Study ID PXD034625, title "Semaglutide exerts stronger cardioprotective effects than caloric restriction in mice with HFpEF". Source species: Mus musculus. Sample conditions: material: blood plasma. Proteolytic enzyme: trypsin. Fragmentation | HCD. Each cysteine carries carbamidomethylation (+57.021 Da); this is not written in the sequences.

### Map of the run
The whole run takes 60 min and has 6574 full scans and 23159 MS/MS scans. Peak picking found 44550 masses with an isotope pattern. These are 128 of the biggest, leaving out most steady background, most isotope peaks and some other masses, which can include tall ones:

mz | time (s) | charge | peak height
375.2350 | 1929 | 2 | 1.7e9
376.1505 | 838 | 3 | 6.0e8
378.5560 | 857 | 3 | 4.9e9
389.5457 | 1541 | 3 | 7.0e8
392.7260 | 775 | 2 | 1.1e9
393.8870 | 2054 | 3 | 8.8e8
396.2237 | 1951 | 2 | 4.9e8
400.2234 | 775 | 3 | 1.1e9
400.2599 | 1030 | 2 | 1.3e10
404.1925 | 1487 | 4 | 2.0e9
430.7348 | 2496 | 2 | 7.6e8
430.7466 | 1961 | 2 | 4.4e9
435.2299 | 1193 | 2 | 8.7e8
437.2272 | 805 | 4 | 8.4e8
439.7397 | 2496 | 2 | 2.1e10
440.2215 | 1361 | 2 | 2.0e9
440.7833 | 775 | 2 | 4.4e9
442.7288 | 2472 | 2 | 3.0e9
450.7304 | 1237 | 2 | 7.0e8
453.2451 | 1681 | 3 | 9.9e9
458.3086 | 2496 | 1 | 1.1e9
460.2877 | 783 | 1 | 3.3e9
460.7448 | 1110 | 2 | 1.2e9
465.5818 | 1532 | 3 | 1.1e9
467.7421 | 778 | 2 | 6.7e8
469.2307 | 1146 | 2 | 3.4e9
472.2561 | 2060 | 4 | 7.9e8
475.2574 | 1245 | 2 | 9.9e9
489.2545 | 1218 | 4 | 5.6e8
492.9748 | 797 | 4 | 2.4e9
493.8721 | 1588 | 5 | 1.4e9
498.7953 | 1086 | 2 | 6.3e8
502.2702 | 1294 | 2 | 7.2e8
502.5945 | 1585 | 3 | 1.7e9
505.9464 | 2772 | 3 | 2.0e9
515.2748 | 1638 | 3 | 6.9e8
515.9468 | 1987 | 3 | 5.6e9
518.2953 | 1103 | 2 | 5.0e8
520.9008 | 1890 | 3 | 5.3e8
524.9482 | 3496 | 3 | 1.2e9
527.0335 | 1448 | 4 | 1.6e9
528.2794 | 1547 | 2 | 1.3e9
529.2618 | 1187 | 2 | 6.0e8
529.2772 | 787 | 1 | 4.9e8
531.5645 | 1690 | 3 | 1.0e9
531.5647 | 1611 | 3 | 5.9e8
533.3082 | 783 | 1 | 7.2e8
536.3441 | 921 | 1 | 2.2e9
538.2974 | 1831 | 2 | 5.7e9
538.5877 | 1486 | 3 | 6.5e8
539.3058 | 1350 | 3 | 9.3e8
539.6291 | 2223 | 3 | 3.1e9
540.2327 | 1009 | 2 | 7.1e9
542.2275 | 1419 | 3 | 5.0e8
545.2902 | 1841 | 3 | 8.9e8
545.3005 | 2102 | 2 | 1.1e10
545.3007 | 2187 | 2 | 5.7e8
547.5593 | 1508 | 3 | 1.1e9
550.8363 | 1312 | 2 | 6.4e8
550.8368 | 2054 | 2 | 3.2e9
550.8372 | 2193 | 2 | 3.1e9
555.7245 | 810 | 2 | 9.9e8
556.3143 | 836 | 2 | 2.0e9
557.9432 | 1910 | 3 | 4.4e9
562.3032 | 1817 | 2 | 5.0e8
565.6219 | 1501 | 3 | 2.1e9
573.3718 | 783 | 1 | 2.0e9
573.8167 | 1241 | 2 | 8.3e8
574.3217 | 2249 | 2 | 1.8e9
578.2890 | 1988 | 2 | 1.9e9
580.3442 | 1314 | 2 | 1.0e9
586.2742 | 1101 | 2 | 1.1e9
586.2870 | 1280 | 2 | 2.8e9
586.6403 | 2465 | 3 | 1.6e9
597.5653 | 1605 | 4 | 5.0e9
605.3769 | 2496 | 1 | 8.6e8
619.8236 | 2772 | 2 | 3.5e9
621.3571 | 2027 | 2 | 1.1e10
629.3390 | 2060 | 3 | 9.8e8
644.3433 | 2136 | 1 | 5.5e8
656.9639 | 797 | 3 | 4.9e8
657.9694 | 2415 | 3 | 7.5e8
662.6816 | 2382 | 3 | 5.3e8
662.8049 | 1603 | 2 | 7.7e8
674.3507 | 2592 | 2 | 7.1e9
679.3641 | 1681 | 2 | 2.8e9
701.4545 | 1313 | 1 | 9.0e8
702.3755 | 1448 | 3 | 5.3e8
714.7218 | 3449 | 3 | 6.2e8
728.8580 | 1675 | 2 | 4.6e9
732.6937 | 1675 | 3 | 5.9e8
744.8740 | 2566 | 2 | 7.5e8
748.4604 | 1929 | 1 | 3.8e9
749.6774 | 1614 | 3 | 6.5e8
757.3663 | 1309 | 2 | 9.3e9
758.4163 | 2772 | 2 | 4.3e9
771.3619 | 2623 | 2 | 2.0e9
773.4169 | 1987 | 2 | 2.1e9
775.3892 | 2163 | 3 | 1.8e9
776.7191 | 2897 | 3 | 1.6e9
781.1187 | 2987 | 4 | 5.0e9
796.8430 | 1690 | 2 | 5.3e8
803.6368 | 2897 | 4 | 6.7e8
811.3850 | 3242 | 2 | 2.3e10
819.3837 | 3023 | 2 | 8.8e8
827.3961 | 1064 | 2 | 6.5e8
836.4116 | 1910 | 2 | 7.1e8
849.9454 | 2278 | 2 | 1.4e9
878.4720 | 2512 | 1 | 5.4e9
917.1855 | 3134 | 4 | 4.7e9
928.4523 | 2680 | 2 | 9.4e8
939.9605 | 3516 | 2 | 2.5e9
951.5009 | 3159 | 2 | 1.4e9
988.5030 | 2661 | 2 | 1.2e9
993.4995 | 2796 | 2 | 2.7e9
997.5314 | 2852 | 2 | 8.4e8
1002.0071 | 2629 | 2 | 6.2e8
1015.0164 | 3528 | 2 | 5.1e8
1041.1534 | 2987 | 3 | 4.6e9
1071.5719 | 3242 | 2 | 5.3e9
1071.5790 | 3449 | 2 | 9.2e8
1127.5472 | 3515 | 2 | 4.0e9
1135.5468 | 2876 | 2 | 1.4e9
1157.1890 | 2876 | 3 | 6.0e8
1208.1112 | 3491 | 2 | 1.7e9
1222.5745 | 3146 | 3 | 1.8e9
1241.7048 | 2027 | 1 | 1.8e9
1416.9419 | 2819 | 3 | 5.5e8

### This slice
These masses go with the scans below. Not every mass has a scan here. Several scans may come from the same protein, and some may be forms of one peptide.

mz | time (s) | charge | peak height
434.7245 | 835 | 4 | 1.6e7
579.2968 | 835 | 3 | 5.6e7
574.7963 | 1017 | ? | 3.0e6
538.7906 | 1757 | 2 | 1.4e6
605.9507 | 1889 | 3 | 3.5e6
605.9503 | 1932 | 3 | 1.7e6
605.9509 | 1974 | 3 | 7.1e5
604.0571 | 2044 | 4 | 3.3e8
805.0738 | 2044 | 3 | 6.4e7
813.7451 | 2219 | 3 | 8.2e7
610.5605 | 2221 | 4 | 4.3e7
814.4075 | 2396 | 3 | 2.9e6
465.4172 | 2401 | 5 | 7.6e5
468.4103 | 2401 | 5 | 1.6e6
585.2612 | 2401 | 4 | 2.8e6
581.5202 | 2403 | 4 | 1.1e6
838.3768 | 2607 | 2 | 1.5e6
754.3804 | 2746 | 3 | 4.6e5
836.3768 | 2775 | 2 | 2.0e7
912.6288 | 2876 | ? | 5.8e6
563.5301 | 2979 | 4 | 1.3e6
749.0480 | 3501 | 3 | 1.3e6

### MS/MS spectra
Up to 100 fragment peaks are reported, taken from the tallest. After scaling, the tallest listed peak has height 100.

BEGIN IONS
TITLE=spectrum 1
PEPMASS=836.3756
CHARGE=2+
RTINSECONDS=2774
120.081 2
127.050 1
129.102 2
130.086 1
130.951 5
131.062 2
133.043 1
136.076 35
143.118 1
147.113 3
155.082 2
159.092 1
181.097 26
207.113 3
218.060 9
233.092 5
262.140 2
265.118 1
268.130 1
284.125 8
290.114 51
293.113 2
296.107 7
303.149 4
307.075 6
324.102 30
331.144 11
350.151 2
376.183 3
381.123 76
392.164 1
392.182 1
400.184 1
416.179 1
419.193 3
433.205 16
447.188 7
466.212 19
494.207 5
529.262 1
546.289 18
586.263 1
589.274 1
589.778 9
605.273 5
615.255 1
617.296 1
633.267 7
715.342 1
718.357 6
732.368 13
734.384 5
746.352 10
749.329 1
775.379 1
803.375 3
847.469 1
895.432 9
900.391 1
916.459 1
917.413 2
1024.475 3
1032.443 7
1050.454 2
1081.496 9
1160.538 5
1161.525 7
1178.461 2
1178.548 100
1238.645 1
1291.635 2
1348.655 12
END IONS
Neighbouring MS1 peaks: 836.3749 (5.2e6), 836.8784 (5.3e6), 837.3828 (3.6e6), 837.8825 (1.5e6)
Ion assignments: 147.113 = y1 +K, 262.140 = y2 +D, 376.183 = y3 +N, 433.205 = y4 +G, 546.289 = y5 +L, 732.368 = y6 +W, 895.432 = y7 +Y, 1024.475 = y8 +E, 1081.496 = y9 +G, 1178.548 = y10 +P, 589.778 = y10++, 1291.635 = y11 +L, 1348.655 = y12 +G, 324.102 = b2 +YC, 381.123 = b3 +G, 494.207 = b4 +L, 129.102 = y1-H2O, 130.086 = y1-NH3, 416.179 = y4-NH3, 529.262 = y5-NH3, 715.342 = y6-NH3, 1160.538 = y10-H2O, 1161.525 = y10-NH3, 296.107 = a2, 466.212 = a4, 155.082 = internal PG, 218.060 = internal CG, 265.118 = internal EY-CO, 284.125 = internal PGE, 293.113 = internal EY, 331.144 = internal CGL, 350.151 = internal YW, 400.184 = internal LGND, 447.188 = internal PGEY, 633.267 = internal PGEYW, 746.352 = internal PGEYWL, 133.043 = imm. C(cam), 136.076 = imm. Y, 159.092 = imm. W
Candidate: YCGLPGEYWLGNDK
Probability: 99%
Lower-ranked matches: none found
Source protein: Fibrinogen beta chain (Fgb, Q8K0E8)

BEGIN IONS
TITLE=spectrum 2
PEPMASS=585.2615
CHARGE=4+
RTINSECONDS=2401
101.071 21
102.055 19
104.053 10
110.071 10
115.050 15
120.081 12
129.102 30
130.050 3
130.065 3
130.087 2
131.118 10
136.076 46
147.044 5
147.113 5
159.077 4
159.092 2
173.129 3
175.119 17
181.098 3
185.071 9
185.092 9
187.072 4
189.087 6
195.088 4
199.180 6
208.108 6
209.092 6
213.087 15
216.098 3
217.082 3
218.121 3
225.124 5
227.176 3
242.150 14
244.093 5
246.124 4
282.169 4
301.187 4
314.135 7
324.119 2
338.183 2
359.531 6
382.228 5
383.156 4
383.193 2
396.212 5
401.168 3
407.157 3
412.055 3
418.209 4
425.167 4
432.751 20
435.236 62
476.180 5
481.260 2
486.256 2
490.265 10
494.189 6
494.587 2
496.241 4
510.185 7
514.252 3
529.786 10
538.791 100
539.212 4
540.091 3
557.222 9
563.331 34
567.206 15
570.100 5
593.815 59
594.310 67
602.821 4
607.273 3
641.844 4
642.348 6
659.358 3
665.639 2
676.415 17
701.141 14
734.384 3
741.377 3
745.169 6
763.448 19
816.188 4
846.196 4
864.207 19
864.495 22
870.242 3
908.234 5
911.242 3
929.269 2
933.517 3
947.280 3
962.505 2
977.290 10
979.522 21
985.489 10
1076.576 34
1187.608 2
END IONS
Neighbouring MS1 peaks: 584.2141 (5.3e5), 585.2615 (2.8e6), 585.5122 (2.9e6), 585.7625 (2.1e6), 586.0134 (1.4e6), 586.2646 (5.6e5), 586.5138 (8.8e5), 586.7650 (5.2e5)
Ion assignments: 175.119 = y1 +R, 338.183 = y2 +Y, 435.236 = y3 +P, 218.121 = y3++, 563.331 = y4 +K, 282.169 = y4++, 676.415 = y5 +I, 763.448 = y6 +S, 382.228 = y6++, 864.495 = y7 +T, 432.751 = y7++, 979.522 = y8 +D, 490.265 = y8++, 1076.576 = y9 +P, 538.791 = y9++, 359.531 = y9+++, 602.821 = y10++ +Q, 659.358 = y11++ +I, 115.050 = b2 +GG, 244.093 = b3 +E, 745.169 = b7, 908.234 = b8 +Y, 418.209 = y3-NH3, 962.505 = y8-NH3, 481.260 = y8-H2O++, 529.786 = y9-H2O++, 1187.608 = y10-NH3, 593.815 = y10-H2O++, 594.310 = y10-NH3++, 216.098 = a3, 159.077 = internal GE-CO, 185.092 = internal PD-CO, 187.072 = internal GE, 189.087 = internal TS, 199.180 = internal LI-CO, 213.087 = internal PD, 217.082 = internal DT, 227.176 = internal LI, 242.150 = internal IQ, 314.135 = internal PDT, 401.168 = internal PDTS, 514.252 = internal PDTSI, 642.348 = internal PDTSIK, 101.071 = imm. Q, 102.055 = imm. E, 104.053 = imm. M, 136.076 = imm. Y
Candidate: GGETSEMYLIQPDTSIKPYR and an iron(III) ion in place of three protons (+52.911 Da), position not fixed by the fragments
Probability: 90%
Lower-ranked matches: none found
Source protein: Fibrinogen beta chain (Fgb, Q8K0E8)

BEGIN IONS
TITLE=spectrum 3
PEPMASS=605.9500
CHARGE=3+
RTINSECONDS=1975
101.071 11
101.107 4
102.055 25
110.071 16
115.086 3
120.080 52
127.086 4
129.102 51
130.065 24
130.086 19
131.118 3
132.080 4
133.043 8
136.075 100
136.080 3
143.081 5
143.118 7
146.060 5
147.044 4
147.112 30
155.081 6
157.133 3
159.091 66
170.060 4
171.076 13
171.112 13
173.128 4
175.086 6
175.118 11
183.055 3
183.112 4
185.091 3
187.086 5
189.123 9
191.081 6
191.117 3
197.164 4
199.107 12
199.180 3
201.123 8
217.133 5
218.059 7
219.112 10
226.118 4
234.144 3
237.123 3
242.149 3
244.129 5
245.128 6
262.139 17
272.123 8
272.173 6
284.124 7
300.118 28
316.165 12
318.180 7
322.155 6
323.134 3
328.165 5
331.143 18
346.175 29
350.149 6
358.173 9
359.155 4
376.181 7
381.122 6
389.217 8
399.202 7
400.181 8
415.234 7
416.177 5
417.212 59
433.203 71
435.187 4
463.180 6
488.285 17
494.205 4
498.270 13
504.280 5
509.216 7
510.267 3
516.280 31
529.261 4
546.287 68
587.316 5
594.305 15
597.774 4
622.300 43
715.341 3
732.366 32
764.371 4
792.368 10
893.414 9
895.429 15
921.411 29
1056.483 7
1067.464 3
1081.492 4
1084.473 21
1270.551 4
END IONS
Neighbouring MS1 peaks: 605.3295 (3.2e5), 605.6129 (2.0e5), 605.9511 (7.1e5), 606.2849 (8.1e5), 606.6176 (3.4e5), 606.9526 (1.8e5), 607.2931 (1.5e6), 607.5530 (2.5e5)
Compared with scan 1, this peptide measures about 144.09 Da heavier. Shared peaks include that scan's y1, y2, y3, y4, y5, y6, y7 and y9.
Ion assignments: 147.112 = y1 +K, 262.139 = y2 +D, 376.181 = y3 +N, 433.203 = y4 +G, 546.287 = y5 +L, 732.366 = y6 +W, 895.429 = y7 +Y, 1081.492 = y9 +GE, 597.774 = y10++ +P(ox), 509.216 = b4, 622.300 = b5 +L, 792.368 = b7 +P(ox)G, 921.411 = b8 +E, 1084.473 = b9 +Y, 1270.551 = b10 +W, 129.102 = y1-H2O, 130.086 = y1-NH3, 244.129 = y2-H2O, 358.173 = y3-H2O, 359.155 = y3-NH3, 416.177 = y4-NH3, 529.261 = y5-NH3, 715.341 = y6-NH3, 101.107 = a1, 594.305 = a5, 764.371 = a7, 893.414 = a8, 1056.483 = a9, 143.081 = internal P(ox)G-CO, 143.118 = internal GL-CO, 171.076 = internal P(ox)G, 171.112 = internal GL, 218.059 = internal CG, 300.118 = internal P(ox)GE, 322.155 = internal YW-CO, 331.143 = internal CGL, 350.149 = internal YW, 381.122 = internal YCG, 400.181 = internal LGND, 463.180 = internal P(ox)GEY, 494.205 = internal YCGL, 102.055 = imm. E, 133.043 = imm. C(cam), 136.075 = imm. Y, 159.091 = imm. W
Candidate: KYCGLP(ox)GEYWLGNDK
Probability: 90%
Lower-ranked matches: none found
Source protein: Fibrinogen beta chain (Fgb, Q8K0E8)

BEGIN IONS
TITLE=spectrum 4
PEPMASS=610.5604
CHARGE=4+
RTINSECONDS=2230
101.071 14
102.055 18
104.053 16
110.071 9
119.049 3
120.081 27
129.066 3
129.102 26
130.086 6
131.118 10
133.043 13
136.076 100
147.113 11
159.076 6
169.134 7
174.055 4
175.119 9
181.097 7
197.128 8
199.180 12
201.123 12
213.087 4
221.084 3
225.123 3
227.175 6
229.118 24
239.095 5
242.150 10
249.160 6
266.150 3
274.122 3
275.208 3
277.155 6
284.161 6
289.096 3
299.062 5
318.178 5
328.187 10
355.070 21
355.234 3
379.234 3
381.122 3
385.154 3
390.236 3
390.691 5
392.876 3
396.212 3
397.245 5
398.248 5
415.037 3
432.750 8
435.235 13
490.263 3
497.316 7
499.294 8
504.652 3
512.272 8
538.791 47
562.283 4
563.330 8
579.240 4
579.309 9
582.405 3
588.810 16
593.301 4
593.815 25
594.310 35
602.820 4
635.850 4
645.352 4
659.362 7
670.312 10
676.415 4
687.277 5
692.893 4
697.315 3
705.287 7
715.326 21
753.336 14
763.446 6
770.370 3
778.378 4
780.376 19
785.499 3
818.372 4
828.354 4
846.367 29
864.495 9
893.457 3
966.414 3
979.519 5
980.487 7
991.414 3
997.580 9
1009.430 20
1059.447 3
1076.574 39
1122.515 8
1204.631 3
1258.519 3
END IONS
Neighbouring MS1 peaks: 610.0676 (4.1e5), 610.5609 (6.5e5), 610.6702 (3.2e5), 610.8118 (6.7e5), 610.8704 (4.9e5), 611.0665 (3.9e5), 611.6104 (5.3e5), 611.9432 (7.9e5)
Ion assignments: nothing assigned
Candidate: no reliable match

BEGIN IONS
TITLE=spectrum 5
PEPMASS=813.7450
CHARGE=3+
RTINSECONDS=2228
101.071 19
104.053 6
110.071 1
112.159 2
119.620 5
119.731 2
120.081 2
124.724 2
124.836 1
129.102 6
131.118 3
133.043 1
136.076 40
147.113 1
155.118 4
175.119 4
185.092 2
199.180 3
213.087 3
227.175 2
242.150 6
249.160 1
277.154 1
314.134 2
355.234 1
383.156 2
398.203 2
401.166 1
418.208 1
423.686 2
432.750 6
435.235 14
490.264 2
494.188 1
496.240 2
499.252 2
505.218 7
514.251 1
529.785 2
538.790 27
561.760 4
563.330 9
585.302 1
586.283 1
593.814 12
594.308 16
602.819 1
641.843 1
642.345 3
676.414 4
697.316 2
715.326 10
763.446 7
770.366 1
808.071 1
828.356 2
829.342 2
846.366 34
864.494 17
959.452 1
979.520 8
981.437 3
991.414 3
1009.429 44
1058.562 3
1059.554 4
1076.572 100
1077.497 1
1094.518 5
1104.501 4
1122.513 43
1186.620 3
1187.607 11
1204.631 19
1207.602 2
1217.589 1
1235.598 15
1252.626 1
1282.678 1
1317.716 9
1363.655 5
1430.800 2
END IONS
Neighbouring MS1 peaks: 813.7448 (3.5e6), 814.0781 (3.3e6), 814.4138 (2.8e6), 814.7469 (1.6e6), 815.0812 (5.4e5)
Against scan 2, this peptide measures about 101.20 Da heavier. Recurring here: scan 2's y6, y7, y7++, y8, y8++, y9, y9++ and y10++. Moved by the same mass: that scan's b7 to 846.366 (b8 here), b8 to 1009.429 (b9 here).
Ion assignments: 175.119 = y1 +R, 435.235 = y3 +PY, 563.330 = y4 +K, 676.414 = y5 +I, 763.446 = y6 +S, 864.494 = y7 +T, 432.750 = y7++, 979.520 = y8 +D, 490.264 = y8++, 1076.572 = y9 +P, 538.790 = y9++, 1204.631 = y10 +Q, 602.819 = y10++, 1317.716 = y11 +I, 1430.800 = y12 +L, 155.118 = b1 +(+26)-K, 398.203 = b4 +GGE, 499.252 = b5 +T, 586.283 = b6 +S, 715.326 = b7 +E, 846.366 = b8 +M, 423.686 = b8++, 1009.429 = b9 +Y, 505.218 = b9++, 1122.513 = b10 +L, 561.760 = b10++, 1235.598 = b11 +I, 1363.655 = b12 +Q, 418.208 = y3-NH3, 1058.562 = y9-H2O, 1059.554 = y9-NH3, 529.785 = y9-H2O++, 1186.620 = y10-H2O, 1187.607 = y10-NH3, 593.814 = y10-H2O++, 594.308 = y10-NH3++, 697.316 = b7-H2O, 828.356 = b8-H2O, 829.342 = b8-NH3, 991.414 = b9-H2O, 1104.501 = b10-H2O, 1217.589 = b11-H2O, 981.437 = a9, 1094.518 = a10, 1207.602 = a11, 808.071 = p-NH3+++, 185.092 = internal PD-CO, 199.180 = internal LI-CO, 213.087 = internal PD, 227.175 = internal LI, 242.150 = internal IQ, 249.160 = internal YL-CO, 277.154 = internal YL, 314.134 = internal PDT, 355.234 = internal LIQ, 401.166 = internal PDTS, 514.251 = internal PDTSI, 642.345 = internal PDTSIK, 101.071 = imm. Q, 104.053 = imm. M, 136.076 = imm. Y
Candidate: (+26)-KGGETSEMYLIQPDTSIKPYR
Probability: 55%
Lower-ranked matches: none found
Source protein: Fibrinogen beta chain (Fgb, Q8K0E8), if the peptide is right

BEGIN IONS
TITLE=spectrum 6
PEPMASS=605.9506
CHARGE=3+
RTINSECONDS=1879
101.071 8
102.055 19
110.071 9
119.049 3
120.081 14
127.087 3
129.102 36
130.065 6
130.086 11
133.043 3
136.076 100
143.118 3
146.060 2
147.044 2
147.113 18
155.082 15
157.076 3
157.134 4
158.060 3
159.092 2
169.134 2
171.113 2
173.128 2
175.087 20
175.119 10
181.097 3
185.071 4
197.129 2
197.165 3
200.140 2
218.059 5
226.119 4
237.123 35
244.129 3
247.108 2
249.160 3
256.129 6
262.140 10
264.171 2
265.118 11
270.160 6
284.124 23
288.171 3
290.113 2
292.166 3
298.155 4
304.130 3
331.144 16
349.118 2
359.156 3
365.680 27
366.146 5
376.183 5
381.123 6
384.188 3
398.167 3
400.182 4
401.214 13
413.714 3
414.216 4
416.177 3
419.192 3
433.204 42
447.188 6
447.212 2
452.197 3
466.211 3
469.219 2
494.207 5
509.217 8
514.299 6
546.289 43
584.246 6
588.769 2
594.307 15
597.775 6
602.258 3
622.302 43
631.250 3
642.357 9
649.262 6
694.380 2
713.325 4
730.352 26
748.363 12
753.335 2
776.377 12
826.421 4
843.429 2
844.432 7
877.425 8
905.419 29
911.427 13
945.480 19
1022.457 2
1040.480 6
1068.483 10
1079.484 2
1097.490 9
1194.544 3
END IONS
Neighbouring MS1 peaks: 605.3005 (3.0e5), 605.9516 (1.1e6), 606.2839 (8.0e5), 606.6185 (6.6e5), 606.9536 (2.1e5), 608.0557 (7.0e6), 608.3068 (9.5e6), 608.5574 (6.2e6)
Same precursor as scan 3, but 2 min earlier. A modification may sit on another residue here, which would move the fragments between the two sites. Recurring here: that scan's b4, b5, y1, y2, y3, y4, y5 and y10++.
Ion assignments: 147.113 = y1 +K, 262.140 = y2 +D, 376.183 = y3 +N, 433.204 = y4 +G, 546.289 = y5 +L, 748.363 = y6 +W(ox), 911.427 = y7 +Y, 1097.490 = y9 +GE, 1194.544 = y10 +P, 597.775 = y10++, 292.166 = b2 +KY, 452.197 = b3 +C, 509.217 = b4 +G, 622.302 = b5 +L, 776.377 = b7 +PG, 905.419 = b8 +E, 1068.483 = b9 +Y, 129.102 = y1-H2O, 130.086 = y1-NH3, 244.129 = y2-H2O, 359.156 = y3-NH3, 416.177 = y4-NH3, 730.352 = y6-H2O, 365.680 = y6-H2O++, 447.212 = y7-H2O++, 1022.457 = y8-H2O, 1079.484 = y9-H2O, 588.769 = y10-H2O++, 264.171 = a2, 594.307 = a5, 877.425 = a8, 127.087 = internal PG-CO, 143.118 = internal GL-CO, 155.082 = internal PG, 171.113 = internal GL, 218.059 = internal CG, 284.124 = internal PGE, 331.144 = internal CGL, 366.146 = internal YW(ox), 381.123 = internal YCG, 400.182 = internal LGND, 447.188 = internal PGEY, 494.207 = internal YCGL, 649.262 = internal PGEYW(ox), 102.055 = imm. E, 133.043 = imm. C(cam), 136.076 = imm. Y, 159.092 = imm. W
Candidate: KYCGLPGEYW(ox)LGNDK
Probability: 90%
Lower-ranked matches: none found
Source protein: Fibrinogen beta chain (Fgb, Q8K0E8)

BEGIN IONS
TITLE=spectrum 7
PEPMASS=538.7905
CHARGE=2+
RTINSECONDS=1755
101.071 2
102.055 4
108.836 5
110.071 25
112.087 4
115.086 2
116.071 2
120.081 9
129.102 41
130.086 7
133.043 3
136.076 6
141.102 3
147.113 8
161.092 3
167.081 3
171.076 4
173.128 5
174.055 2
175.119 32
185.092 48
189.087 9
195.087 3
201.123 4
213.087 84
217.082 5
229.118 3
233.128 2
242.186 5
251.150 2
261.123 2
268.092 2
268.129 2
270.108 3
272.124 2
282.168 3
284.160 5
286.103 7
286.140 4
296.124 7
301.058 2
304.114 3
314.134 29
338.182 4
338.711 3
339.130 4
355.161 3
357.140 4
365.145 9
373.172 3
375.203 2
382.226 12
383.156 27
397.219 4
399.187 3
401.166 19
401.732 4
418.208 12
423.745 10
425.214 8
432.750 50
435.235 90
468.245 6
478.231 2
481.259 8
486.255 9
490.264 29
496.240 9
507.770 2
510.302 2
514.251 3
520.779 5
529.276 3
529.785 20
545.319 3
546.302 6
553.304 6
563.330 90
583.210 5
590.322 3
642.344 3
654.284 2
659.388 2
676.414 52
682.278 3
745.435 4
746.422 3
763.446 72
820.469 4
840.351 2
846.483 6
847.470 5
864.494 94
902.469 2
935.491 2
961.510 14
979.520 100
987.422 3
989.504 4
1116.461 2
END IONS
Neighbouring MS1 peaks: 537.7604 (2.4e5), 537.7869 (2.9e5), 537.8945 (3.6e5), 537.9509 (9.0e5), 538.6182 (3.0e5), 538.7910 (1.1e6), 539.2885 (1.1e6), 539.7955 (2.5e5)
Relative to scan 2, this peptide measures about 1261.45 Da lighter. Recurring here: that scan's y4++, y5, y6, y6++, y7, y7++, y8 and y8++.
Ion assignments: 175.119 = y1 +R, 338.182 = y2 +Y, 435.235 = y3 +P, 563.330 = y4 +K, 282.168 = y4++, 676.414 = y5 +I, 338.711 = y5++, 763.446 = y6 +S, 382.226 = y6++, 864.494 = y7 +T, 432.750 = y7++, 979.520 = y8 +D, 490.264 = y8++, 213.087 = b2 +PD, 314.134 = b3 +T, 401.166 = b4 +S, 514.251 = b5 +I, 642.344 = b6 +K, 902.469 = b8 +PY, 418.208 = y3-NH3, 545.319 = y4-H2O, 546.302 = y4-NH3, 659.388 = y5-NH3, 745.435 = y6-H2O, 746.422 = y6-NH3, 846.483 = y7-H2O, 847.470 = y7-NH3, 423.745 = y7-H2O++, 961.510 = y8-H2O, 481.259 = y8-H2O++, 296.124 = b3-H2O, 383.156 = b4-H2O, 496.240 = b5-H2O, 185.092 = a2, 286.140 = a3, 373.172 = a4, 486.255 = a5, 529.785 = p-H2O++, 161.092 = internal TS-CO, 171.076 = internal TS-H2O, 173.128 = internal SI-CO, 189.087 = internal TS, 201.123 = internal SI, 217.082 = internal DT, 233.128 = internal PY-CO, 242.186 = internal IK, 261.123 = internal PY, 286.103 = internal DTS-H2O, 304.114 = internal DTS, 112.087 = imm. R-NH3, 136.076 = imm. Y
Candidate: PDTSIKPYR
Probability: 99%
Lower-ranked matches: none found
Source protein: Fibrinogen beta chain (Fgb, Q8K0E8)

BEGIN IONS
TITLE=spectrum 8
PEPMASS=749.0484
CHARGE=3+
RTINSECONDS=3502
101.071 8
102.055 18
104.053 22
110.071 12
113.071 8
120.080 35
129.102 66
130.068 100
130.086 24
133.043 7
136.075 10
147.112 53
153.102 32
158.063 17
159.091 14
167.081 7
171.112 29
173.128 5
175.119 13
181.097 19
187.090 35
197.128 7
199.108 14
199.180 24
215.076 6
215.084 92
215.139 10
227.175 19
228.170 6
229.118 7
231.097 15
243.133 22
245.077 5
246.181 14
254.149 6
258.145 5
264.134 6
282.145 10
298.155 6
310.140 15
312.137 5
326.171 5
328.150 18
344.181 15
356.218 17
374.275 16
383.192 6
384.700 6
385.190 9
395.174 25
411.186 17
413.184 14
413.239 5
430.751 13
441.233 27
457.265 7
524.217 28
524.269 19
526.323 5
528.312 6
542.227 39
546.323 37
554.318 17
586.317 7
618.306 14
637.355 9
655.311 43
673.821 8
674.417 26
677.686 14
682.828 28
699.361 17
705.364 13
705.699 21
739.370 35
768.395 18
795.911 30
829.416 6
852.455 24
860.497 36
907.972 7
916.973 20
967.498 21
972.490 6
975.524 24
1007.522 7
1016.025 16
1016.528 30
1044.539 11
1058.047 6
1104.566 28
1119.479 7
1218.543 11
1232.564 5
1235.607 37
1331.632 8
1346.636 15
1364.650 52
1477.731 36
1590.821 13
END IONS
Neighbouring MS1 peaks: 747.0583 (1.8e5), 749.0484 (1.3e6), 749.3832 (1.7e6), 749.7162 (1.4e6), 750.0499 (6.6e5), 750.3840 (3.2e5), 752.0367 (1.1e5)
Ion assignments: 147.112 = y1 +K, 246.181 = y2 +V, 374.275 = y3 +K, 546.323 = y5 +GD, 674.417 = y6 +K, 860.497 = y7 +W, 430.751 = y7++, 975.524 = y8 +D, 1104.566 = y9 +E, 1235.607 = y10 +M, 618.306 = y10++, 1364.650 = y11 +E, 682.828 = y11++, 1477.731 = y12 +I, 739.370 = y12++, 1590.821 = y13 +L, 795.911 = y13++, 852.455 = y14++ +L, 916.973 = y15++ +E, 967.498 = y16++ +T, 1016.025 = y17++ +P, 677.686 = y17+++, 1044.539 = y18++ +G, 158.063 = b1 +(+26)-M, 215.084 = b2 +G, 312.137 = b3 +P, 413.184 = b4 +T, 542.227 = b5 +E, 655.311 = b6 +L, 768.395 = b7 +L, 129.102 = y1-H2O, 130.086 = y1-NH3, 228.170 = y2-H2O, 528.312 = y5-H2O, 1346.636 = y11-H2O, 673.821 = y11-H2O++, 907.972 = y15-H2O++, 395.174 = b4-H2O, 524.217 = b5-H2O, 130.068 = a1, 187.090 = a2, 385.190 = a4, 171.112 = internal PT-CO, 181.097 = internal PT-H2O, 199.108 = internal PT, 199.180 = internal LL-CO, 215.139 = internal EL-CO, 227.175 = internal LL, 231.097 = internal TE, 243.133 = internal EL, 245.077 = internal ED, 310.140 = internal PTE-H2O, 326.171 = internal TEL-H2O, 328.150 = internal PTE, 344.181 = internal TEL, 356.218 = internal ELL, 441.233 = internal PTEL, 457.265 = internal TELL, 554.318 = internal PTELL, 102.055 = imm. E, 104.053 = imm. M, 159.091 = imm. W, 1016.528 = y17++ 13C
Candidate: (+26)-MGPTELLIEMEDWKGDKVK
Probability: 90%
Lower-ranked matches: none found
Source protein: Fibrinogen beta chain (Fgb, Q8K0E8)

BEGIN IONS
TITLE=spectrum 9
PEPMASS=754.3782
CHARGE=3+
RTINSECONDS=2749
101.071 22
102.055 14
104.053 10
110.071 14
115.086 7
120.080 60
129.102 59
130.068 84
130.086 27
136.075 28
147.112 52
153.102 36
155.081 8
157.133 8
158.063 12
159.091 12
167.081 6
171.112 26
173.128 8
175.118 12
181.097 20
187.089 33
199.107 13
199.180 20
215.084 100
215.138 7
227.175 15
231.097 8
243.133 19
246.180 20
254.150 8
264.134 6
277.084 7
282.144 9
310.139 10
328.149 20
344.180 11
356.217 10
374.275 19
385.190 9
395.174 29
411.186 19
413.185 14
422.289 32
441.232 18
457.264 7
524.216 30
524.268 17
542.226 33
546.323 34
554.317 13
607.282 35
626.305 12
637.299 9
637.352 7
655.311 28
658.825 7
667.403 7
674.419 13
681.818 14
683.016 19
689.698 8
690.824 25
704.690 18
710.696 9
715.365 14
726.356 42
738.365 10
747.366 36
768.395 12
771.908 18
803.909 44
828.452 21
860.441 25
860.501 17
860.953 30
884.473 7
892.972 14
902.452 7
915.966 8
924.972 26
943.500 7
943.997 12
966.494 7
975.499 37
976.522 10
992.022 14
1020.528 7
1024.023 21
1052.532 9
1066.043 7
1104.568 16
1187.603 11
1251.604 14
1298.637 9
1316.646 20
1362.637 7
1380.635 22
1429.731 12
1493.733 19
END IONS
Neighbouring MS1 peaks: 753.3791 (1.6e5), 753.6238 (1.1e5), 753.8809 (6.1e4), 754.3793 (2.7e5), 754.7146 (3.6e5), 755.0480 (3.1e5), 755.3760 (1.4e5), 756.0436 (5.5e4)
Compared with scan 8, this peptide measures about 15.99 Da heavier. Shared peaks include that scan's b7, y1, y2, y3, y5, y6, y7 and y9. Shifted by that mass, divided by the ion's charge: scan 8's y10 to 1251.604, y10++ to 626.305, y11 to 1380.635, y11++ to 690.824, y12 to 1493.733.
Ion assignments: 147.112 = y1 +K, 246.180 = y2 +V, 374.275 = y3 +K, 546.323 = y5 +GD, 674.419 = y6 +K, 860.501 = y7 +W, 1104.568 = y9 +ED, 1251.604 = y10 +M(ox), 626.305 = y10++, 1380.635 = y11 +E, 690.824 = y11++, 1493.733 = y12 +I, 747.366 = y12++, 803.909 = y13++ +L, 924.972 = y15++ +EL, 975.499 = y16++ +T, 1024.023 = y17++ +P, 683.016 = y17+++, 1052.532 = y18++ +G, 158.063 = b1 +(+26)-M, 215.084 = b2 +G, 413.185 = b4 +PT, 542.226 = b5 +E, 655.311 = b6 +L, 768.395 = b7 +L, 129.102 = y1-H2O, 130.086 = y1-NH3, 1187.603 = y10-CH4SO, 1316.646 = y11-CH4SO, 1362.637 = y11-H2O, 658.825 = y11-CH4SO++, 681.818 = y11-H2O++, 1429.731 = y12-CH4SO, 715.365 = y12-CH4SO++, 738.365 = y12-H2O++, 771.908 = y13-CH4SO++, 892.972 = y15-CH4SO++, 915.966 = y15-H2O++, 943.500 = y16-CH4SO++, 966.494 = y16-H2O++, 992.022 = y17-CH4SO++, 1020.528 = y18-CH4SO++, 395.174 = b4-H2O, 524.216 = b5-H2O, 637.299 = b6-H2O, 130.068 = a1, 187.089 = a2, 385.190 = a4, 155.081 = internal GP, 171.112 = internal PT-CO, 181.097 = internal PT-H2O, 199.107 = internal PT, 199.180 = internal LL-CO, 215.138 = internal EL-CO, 227.175 = internal LL, 231.097 = internal TE, 243.133 = internal EL, 277.084 = internal EM(ox), 310.139 = internal PTE-H2O, 328.149 = internal PTE, 344.180 = internal TEL, 356.217 = internal ELL, 441.232 = internal PTEL, 457.264 = internal TELL, 554.317 = internal PTELL, 667.403 = internal PTELLI, 102.055 = imm. E, 104.053 = imm. M, 159.091 = imm. W, 943.997 = y16-CH4SO++ 13C
Candidate: (+26)-MGPTELLIEM(ox)EDWKGDKVK
Probability: 90%
Lower-ranked matches: none found
Source protein: Fibrinogen beta chain (Fgb, Q8K0E8)

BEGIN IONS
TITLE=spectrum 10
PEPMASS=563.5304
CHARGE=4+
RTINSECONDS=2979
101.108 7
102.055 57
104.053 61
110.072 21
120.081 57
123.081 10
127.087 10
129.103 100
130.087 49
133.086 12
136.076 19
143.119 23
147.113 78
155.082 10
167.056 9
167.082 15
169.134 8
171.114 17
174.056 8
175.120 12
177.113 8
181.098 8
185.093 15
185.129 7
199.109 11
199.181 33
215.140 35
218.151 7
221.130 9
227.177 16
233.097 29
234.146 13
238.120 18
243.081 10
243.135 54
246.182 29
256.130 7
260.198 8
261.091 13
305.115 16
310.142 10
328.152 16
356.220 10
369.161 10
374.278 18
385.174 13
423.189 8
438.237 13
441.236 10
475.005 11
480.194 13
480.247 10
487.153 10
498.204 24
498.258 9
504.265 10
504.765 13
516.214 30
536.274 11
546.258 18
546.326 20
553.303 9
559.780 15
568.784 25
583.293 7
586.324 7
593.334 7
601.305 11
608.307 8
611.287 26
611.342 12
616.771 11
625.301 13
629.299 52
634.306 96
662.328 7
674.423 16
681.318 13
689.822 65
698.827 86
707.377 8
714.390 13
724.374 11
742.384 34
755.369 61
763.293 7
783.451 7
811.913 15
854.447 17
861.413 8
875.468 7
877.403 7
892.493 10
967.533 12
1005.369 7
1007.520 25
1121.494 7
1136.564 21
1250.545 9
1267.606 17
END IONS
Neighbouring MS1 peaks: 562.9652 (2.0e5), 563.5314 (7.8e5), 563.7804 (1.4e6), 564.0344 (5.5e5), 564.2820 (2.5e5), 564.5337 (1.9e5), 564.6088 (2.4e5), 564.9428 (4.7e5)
Against scan 8, the neutral mass is about 5.97 Da heavier. The peaks in common include that scan's y1, y2, y3, y5 and y6.
Ion assignments: 147.113 = y1 +K, 246.182 = y2 +V, 374.278 = y3 +K, 546.326 = y5 +GD, 674.423 = y6 +K, 892.493 = y7 +W(diox), 1007.520 = y8 +D, 504.265 = y8++, 1136.564 = y9 +E, 568.784 = y9++, 1267.606 = y10 +M, 634.306 = y10++, 698.827 = y11++ +E, 755.369 = y12++ +I, 811.913 = y13++ +L, 516.214 = b5, 629.299 = b6 +L, 742.384 = b7 +L, 129.103 = y1-H2O, 130.087 = y1-NH3, 875.468 = y7-NH3, 438.237 = y7-NH3++, 559.780 = y9-H2O++, 625.301 = y10-H2O++, 689.822 = y11-H2O++, 369.161 = b4-H2O, 498.204 = b5-H2O, 611.287 = b6-H2O, 724.374 = b7-H2O, 601.305 = a6, 714.390 = a7, 127.087 = internal GP-CO, 155.082 = internal GP, 171.114 = internal PT-CO, 181.098 = internal PT-H2O, 199.109 = internal PT, 199.181 = internal LL-CO, 215.140 = internal EL-CO, 227.177 = internal LL, 233.097 = internal EM-CO, 238.120 = internal GPT-H2O, 243.081 = internal EM-H2O, 243.135 = internal EL, 256.130 = internal GPT, 261.091 = internal EM, 310.142 = internal PTE-H2O, 328.152 = internal PTE, 356.220 = internal ELL, 385.174 = internal GPTE, 441.236 = internal PTEL, 101.108 = imm. K, 102.055 = imm. E, 104.053 = imm. M
Candidate: MGPTELLIEMEDW(diox)KGDKVK
Probability: 90%
Lower-ranked matches: none found
Source protein: Fibrinogen beta chain (Fgb, Q8K0E8)

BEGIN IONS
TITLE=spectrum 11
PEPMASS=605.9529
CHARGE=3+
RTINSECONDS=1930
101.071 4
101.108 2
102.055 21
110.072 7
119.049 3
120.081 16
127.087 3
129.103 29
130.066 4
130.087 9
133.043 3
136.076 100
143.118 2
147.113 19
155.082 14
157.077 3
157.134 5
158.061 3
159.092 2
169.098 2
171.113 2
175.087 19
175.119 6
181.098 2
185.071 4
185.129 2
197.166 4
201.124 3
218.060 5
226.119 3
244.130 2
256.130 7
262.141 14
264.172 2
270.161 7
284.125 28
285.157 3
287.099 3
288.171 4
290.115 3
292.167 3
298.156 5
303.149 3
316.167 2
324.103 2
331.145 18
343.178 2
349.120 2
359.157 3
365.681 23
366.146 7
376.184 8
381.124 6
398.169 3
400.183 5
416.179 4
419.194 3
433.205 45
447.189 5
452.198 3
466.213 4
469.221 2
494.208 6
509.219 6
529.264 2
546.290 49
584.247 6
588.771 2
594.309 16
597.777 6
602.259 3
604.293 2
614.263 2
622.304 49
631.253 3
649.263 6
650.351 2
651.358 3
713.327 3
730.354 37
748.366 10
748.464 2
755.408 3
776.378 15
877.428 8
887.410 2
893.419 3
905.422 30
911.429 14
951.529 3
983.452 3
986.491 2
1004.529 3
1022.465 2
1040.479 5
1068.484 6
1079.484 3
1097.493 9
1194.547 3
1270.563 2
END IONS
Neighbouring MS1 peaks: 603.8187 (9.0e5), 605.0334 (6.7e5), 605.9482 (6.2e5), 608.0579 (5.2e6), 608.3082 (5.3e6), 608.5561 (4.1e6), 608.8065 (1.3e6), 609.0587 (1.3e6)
The same precursor as scan 6. Shared peaks include scan 6's y3, y4, y5, y6, y7, y9, y10 and y10++.
Ion assignments: 147.113 = y1 +K, 262.141 = y2 +D, 376.184 = y3 +N, 433.205 = y4 +G, 546.290 = y5 +L, 748.366 = y6 +W(ox), 911.429 = y7 +Y, 1040.479 = y8 +E, 1097.493 = y9 +G, 1194.547 = y10 +P, 597.777 = y10++, 292.167 = b2 +KY, 452.198 = b3 +C, 509.219 = b4 +G, 622.304 = b5 +L, 776.378 = b7 +PG, 905.422 = b8 +E, 1068.484 = b9 +Y, 1270.563 = b10 +W(ox), 129.103 = y1-H2O, 130.087 = y1-NH3, 244.130 = y2-H2O, 359.157 = y3-NH3, 416.179 = y4-NH3, 529.264 = y5-NH3, 730.354 = y6-H2O, 365.681 = y6-H2O++, 893.419 = y7-H2O, 1022.465 = y8-H2O, 1079.484 = y9-H2O, 588.771 = y10-H2O++, 604.293 = b5-H2O, 887.410 = b8-H2O, 101.108 = a1, 264.172 = a2, 594.309 = a5, 877.428 = a8, 127.087 = internal PG-CO, 143.118 = internal GL-CO, 155.082 = internal PG, 171.113 = internal GL, 218.060 = internal CG, 284.125 = internal PGE, 285.157 = internal LGN, 287.099 = internal GND, 288.171 = internal W(ox)L-CO, 316.167 = internal W(ox)L, 324.103 = internal YC, 331.145 = internal CGL, 366.146 = internal YW(ox), 381.124 = internal YCG, 400.183 = internal LGND, 447.189 = internal PGEY, 494.208 = internal YCGL, 649.263 = internal PGEYW(ox), 102.055 = imm. E, 133.043 = imm. C(cam), 136.076 = imm. Y, 159.092 = imm. W
Candidate: KYCGLPGEYW(ox)LGNDK
Probability: 90%
Lower-ranked matches: none found
Source protein: Fibrinogen beta chain (Fgb, Q8K0E8)

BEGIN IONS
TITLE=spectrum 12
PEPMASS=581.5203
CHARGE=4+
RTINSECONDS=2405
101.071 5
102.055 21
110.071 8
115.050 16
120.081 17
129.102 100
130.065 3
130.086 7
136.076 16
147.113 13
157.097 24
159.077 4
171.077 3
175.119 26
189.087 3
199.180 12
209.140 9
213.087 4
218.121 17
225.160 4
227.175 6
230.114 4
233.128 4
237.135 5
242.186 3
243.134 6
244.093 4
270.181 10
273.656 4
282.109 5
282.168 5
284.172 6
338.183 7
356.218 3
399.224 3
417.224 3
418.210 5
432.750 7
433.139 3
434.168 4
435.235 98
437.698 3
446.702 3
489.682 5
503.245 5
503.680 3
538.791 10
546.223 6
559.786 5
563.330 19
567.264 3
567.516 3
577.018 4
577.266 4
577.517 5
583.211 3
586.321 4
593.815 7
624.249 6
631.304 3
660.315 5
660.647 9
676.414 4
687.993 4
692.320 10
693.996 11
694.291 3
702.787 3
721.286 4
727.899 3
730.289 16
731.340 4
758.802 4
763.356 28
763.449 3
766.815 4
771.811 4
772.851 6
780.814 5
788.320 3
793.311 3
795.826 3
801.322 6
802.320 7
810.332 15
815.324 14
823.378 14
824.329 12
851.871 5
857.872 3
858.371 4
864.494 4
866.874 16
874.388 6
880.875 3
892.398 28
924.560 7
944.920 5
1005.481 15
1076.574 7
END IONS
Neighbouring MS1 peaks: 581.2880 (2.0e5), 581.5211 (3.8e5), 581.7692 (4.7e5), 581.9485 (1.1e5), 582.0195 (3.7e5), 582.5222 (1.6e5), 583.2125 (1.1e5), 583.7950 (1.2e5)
Relative to scan 2, this peptide measures about 14.96 Da lighter. The peaks in common include scan 2's y4, y4++, y5, y6, y7, y7++, y9 and y9++.
Ion assignments: 175.119 = y1 +R, 338.183 = y2 +Y, 435.235 = y3 +P, 218.121 = y3++, 563.330 = y4 +K, 282.168 = y4++, 676.414 = y5 +I, 763.449 = y6 +S, 864.494 = y7 +T, 432.750 = y7++, 1076.574 = y9 +PD, 538.791 = y9++, 631.304 = y15+++, 660.315 = y16+++ +S, 693.996 = y17+++ +T, 567.264 = y19++++ +GE, 115.050 = b2 +GG, 244.093 = b3 +E, 944.920 = b17++, 417.224 = y3-H2O, 418.210 = y3-NH3, 273.656 = y4-NH3++, 593.815 = y10-H2O++, 577.018 = p-H2O++++, 577.266 = p-NH3++++, 101.071 = imm. Q, 102.055 = imm. E, 136.076 = imm. Y, 567.516 = y19++++ 13C, 577.517 = p-NH3++++ 13C, 660.647 = y16+++ 13C
Candidate: GGETSEMYLIQPDTSIKPYR, carrying a calcium ion in place of two protons (+37.947 Da) at an undetermined site
Probability: 90%
Lower-ranked matches: none found
Source protein: Fibrinogen beta chain (Fgb, Q8K0E8)

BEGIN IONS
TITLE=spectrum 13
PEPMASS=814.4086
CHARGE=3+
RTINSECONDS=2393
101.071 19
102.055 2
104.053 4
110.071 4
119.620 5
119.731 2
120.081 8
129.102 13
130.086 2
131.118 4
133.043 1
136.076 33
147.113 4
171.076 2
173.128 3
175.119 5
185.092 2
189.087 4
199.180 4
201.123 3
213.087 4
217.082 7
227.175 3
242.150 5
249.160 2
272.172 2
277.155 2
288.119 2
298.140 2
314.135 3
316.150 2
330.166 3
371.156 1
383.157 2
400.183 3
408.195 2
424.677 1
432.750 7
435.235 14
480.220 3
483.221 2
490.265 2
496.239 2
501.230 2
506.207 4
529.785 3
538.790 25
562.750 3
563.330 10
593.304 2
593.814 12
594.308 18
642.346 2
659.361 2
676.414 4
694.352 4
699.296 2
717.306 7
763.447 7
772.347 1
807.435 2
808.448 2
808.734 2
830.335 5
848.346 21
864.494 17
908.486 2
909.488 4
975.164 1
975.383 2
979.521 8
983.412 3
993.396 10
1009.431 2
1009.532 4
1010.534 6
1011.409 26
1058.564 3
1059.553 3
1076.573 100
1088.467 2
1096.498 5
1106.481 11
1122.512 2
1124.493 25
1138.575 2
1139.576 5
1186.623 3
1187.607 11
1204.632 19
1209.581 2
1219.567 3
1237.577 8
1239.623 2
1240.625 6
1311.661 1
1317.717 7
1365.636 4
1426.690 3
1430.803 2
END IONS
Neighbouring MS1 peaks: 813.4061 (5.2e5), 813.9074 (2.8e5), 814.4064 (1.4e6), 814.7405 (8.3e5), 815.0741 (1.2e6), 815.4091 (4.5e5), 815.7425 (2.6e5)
Ion assignments: nothing assigned
Candidate: no reliable match

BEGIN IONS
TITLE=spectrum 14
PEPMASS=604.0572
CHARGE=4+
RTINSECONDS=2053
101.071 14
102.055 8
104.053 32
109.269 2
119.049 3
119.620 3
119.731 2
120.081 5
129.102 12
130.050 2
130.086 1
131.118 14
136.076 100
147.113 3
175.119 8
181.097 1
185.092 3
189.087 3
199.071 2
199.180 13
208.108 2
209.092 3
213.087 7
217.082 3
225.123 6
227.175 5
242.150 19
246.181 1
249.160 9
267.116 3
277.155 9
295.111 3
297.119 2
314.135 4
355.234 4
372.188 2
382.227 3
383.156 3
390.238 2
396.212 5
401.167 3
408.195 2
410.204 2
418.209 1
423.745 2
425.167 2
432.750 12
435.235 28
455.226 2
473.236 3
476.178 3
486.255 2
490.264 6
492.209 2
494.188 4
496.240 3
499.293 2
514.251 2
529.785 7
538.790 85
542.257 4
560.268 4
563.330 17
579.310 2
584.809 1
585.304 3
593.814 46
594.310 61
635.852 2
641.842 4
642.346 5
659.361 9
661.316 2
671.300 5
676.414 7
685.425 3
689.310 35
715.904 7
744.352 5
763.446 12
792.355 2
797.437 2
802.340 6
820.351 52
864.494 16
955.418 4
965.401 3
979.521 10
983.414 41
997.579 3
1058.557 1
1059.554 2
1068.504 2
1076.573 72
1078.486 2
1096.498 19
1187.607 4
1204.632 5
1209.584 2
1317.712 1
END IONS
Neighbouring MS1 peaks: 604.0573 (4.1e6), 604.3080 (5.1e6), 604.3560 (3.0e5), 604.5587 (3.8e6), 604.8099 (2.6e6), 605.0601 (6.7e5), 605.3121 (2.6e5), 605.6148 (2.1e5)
Against scan 7, the neutral mass is about 1336.63 Da heavier. Shared peaks include that scan's y4, y5, y6, y6++, y7, y7++, y8 and y8++.
Ion assignments: 175.119 = y1 +R, 435.235 = y3 +PY, 563.330 = y4 +K, 676.414 = y5 +I, 763.446 = y6 +S, 382.227 = y6++, 864.494 = y7 +T, 432.750 = y7++, 979.521 = y8 +D, 490.264 = y8++, 1076.573 = y9 +P, 538.790 = y9++, 1204.632 = y10 +Q, 1317.712 = y11 +I, 659.361 = y11++, 715.904 = y12++ +L, 797.437 = y13++ +Y, 372.188 = b4, 473.236 = b5 +T, 560.268 = b6 +S, 689.310 = b7 +E, 820.351 = b8 +M, 983.414 = b9 +Y, 492.209 = b9++, 1096.498 = b10 +L, 1209.584 = b11 +I, 418.209 = y3-NH3, 423.745 = y7-H2O++, 1058.557 = y9-H2O, 1059.554 = y9-NH3, 529.785 = y9-H2O++, 1187.607 = y10-NH3, 593.814 = y10-H2O++, 594.310 = y10-NH3++, 455.226 = b5-H2O, 542.257 = b6-H2O, 671.300 = b7-H2O, 802.340 = b8-H2O, 965.401 = b9-H2O, 1078.486 = b10-H2O, 661.316 = a7, 792.355 = a8, 955.418 = a9, 1068.504 = a10, 185.092 = internal PD-CO, 189.087 = internal TS, 199.071 = internal SE-H2O, 199.180 = internal LI-CO, 213.087 = internal PD, 217.082 = internal SE, 227.175 = internal LI, 242.150 = internal IQ, 249.160 = internal YL-CO, 267.116 = internal MY-CO, 277.155 = internal YL, 295.111 = internal MY, 314.135 = internal PDT, 355.234 = internal LIQ, 390.238 = internal YLI, 401.167 = internal PDTS, 408.195 = internal MYL, 514.251 = internal PDTSI, 642.346 = internal PDTSIK, 101.071 = imm. Q, 102.055 = imm. E, 104.053 = imm. M, 136.076 = imm. Y
Candidate: KGGETSEMYLIQPDTSIKPYR
Probability: 99%
Lower-ranked matches: none found
Source protein: Fibrinogen beta chain (Fgb, Q8K0E8)

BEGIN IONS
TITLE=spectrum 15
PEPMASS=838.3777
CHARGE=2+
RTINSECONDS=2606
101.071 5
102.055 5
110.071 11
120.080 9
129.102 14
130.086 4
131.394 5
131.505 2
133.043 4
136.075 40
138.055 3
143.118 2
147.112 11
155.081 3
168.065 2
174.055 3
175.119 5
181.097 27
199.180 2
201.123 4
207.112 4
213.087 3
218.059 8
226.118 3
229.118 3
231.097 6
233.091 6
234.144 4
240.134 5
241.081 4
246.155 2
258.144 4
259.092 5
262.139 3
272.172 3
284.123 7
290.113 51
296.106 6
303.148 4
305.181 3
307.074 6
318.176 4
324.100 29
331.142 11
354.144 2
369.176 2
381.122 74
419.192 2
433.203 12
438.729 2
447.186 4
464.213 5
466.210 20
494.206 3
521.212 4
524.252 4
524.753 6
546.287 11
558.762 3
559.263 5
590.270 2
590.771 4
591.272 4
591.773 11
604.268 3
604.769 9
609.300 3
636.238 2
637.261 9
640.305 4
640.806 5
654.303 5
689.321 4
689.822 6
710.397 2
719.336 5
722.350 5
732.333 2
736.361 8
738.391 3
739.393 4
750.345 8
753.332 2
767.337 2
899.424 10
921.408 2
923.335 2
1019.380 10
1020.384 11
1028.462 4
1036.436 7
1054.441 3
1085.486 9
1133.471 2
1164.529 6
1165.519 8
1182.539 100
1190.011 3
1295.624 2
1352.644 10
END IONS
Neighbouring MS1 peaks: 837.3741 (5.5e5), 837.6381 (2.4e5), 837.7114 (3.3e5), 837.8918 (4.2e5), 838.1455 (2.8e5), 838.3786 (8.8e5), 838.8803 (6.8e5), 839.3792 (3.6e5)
Against scan 1, the neutral mass is about 4.00 Da heavier. Shared peaks include that scan's b2, b3, b4, y1, y2, y4 and y5. Moved by the same mass: that scan's y6 to 736.361, y7 to 899.424, y8 to 1028.462, y9 to 1085.486, y10 to 1182.539.
Ion assignments: 147.112 = y1 +K, 262.139 = y2 +D, 433.203 = y4 +GN, 546.287 = y5 +L, 736.361 = y6 +W(kyn), 899.424 = y7 +Y, 1028.462 = y8 +E, 1085.486 = y9 +G, 1182.539 = y10 +P, 591.773 = y10++, 1295.624 = y11 +L, 1352.644 = y12 +G, 324.100 = b2 +YC, 381.122 = b3 +G, 494.206 = b4 +L, 129.102 = y1-H2O, 130.086 = y1-NH3, 719.336 = y6-NH3, 1164.529 = y10-H2O, 1165.519 = y10-NH3, 296.106 = a2, 466.210 = a4, 155.081 = internal PG, 218.059 = internal CG, 284.123 = internal PGE, 331.142 = internal CGL, 354.144 = internal YW(kyn), 447.186 = internal PGEY, 524.252 = internal YW(kyn)LG, 637.261 = internal PGEYW(kyn), 750.345 = internal PGEYW(kyn)L, 102.055 = imm. E, 133.043 = imm. C(cam), 136.075 = imm. Y
Candidate: YCGLPGEYW(kyn)LGNDK
Probability: 90%
Lower-ranked matches: none found
Source protein: Fibrinogen beta chain (Fgb, Q8K0E8)

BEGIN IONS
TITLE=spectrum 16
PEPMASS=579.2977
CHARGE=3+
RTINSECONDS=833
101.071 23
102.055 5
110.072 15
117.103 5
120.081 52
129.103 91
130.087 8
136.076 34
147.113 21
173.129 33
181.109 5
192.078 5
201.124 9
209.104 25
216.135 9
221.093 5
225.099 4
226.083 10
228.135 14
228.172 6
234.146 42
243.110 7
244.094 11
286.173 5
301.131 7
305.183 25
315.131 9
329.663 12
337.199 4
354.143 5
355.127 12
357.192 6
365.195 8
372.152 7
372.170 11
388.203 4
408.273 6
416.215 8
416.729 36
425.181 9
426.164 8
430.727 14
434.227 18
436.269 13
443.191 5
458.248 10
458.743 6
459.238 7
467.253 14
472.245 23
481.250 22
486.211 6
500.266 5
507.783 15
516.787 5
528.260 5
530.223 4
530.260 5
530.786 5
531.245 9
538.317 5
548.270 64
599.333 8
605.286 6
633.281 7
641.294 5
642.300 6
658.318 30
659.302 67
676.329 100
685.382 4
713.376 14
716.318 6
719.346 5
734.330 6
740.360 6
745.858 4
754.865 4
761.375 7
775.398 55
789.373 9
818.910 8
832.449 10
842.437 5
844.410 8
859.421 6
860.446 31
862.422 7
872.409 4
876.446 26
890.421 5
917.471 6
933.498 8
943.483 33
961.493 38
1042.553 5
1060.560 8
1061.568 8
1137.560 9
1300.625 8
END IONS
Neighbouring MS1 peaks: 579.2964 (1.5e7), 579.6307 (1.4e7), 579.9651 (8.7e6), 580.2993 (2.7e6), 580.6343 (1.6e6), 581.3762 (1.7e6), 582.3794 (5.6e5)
Ion assignments: 147.113 = y1 +K, 234.146 = y2 +S, 305.183 = y3 +A, 434.227 = y4 +E, 548.270 = y5 +N, 676.329 = y6 +Q, 775.398 = y7 +V, 388.203 = y7++, 876.446 = y8 +T, 1137.560 = y11 +GGF, 1300.625 = y12 +Y, 719.346 = y13++ +H, 754.865 = y14++ +A, 818.910 = y15++ +K, 228.172 = b2 +VK, 436.269 = b4 +AH, 599.333 = b5 +Y, 713.376 = b7 +GG, 357.192 = b7++, 860.446 = b8 +F, 430.727 = b8++, 961.493 = b9 +T, 481.250 = b9++, 1060.560 = b10 +V, 530.786 = b10++, 129.103 = y1-H2O, 130.087 = y1-NH3, 216.135 = y2-H2O, 416.215 = y4-H2O, 209.104 = y4-NH3++, 530.260 = y5-H2O, 531.245 = y5-NH3, 658.318 = y6-H2O, 659.302 = y6-NH3, 329.663 = y6-H2O++, 859.421 = y8-NH3, 642.300 = y12-NH3++, 745.858 = y14-H2O++, 842.437 = b8-H2O, 943.483 = b9-H2O, 472.245 = b9-H2O++, 1042.553 = b10-H2O, 408.273 = a4, 685.382 = a7, 832.449 = a8, 933.498 = a9, 173.129 = internal TV-CO, 201.124 = internal TV, 221.093 = internal YG, 226.083 = internal NE-H2O, 228.135 = internal VQ, 243.110 = internal QN, 244.094 = internal NE, 301.131 = internal HY, 315.131 = internal NEA, 337.199 = internal KAH, 354.143 = internal QNE-H2O, 372.152 = internal QNE, 372.170 = internal AHY, 425.181 = internal YGGF, 443.191 = internal QNEA, 500.266 = internal KAHY, 101.071 = imm. Q, 102.055 = imm. E, 110.072 = imm. H, 120.081 = imm. F, 136.076 = imm. Y, 1061.568 = b10 13C
Candidate: VKAHYGGFTVQNEASK
Probability: 99%
Lower-ranked matches: none found
Source protein: Fibrinogen beta chain (Fgb, Q8K0E8)

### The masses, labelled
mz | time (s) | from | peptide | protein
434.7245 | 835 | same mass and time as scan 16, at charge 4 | VKAHYGGFTVQNEASK | Fgb
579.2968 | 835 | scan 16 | VKAHYGGFTVQNEASK | Fgb
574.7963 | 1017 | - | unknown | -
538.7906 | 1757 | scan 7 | PDTSIKPYR | Fgb
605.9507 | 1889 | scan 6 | KYCGLPGEYW(ox)LGNDK | Fgb
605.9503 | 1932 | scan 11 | KYCGLPGEYW(ox)LGNDK | Fgb
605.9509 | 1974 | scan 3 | KYCGLP(ox)GEYWLGNDK | Fgb
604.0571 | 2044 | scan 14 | KGGETSEMYLIQPDTSIKPYR | Fgb
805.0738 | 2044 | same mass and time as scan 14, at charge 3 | KGGETSEMYLIQPDTSIKPYR | Fgb
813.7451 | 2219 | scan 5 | (+26)-KGGETSEMYLIQPDTSIKPYR (uncertain) | Fgb, if the peptide is right
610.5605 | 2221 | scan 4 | unknown | -
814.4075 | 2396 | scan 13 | unknown | -
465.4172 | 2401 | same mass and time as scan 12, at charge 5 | GGETSEMYLIQPDTSIKPYR and a calcium ion in place of two protons (+37.947 Da), position not fixed by the fragments | Fgb
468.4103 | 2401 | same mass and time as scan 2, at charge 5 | GGETSEMYLIQPDTSIKPYR with an iron(III) ion in place of three protons (+52.911 Da) (unlocalised) | Fgb
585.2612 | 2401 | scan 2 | GGETSEMYLIQPDTSIKPYR with an iron(III) ion in place of three protons (+52.911 Da); the site is not settled | Fgb
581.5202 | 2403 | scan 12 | GGETSEMYLIQPDTSIKPYR + a calcium ion in place of two protons (+37.947 Da) (site open) | Fgb
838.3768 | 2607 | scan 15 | YCGLPGEYW(kyn)LGNDK | Fgb
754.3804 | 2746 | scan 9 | (+26)-MGPTELLIEM(ox)EDWKGDKVK | Fgb
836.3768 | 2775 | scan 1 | YCGLPGEYWLGNDK | Fgb
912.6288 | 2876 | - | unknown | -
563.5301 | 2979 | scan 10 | MGPTELLIEMEDW(diox)KGDKVK | Fgb
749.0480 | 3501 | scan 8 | (+26)-MGPTELLIEMEDWKGDKVK | Fgb

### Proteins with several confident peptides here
- Scans 1, 2, 3, 6, 7, 8, 9, 10, 11, 12, 14, 15 and 16: 7 peptides of Fibrinogen beta chain (Fgb, Q8K0E8). These scans cover residues 237-257, 304-318 and 325-357 of its 481 residues. Scan 5 may belong here too.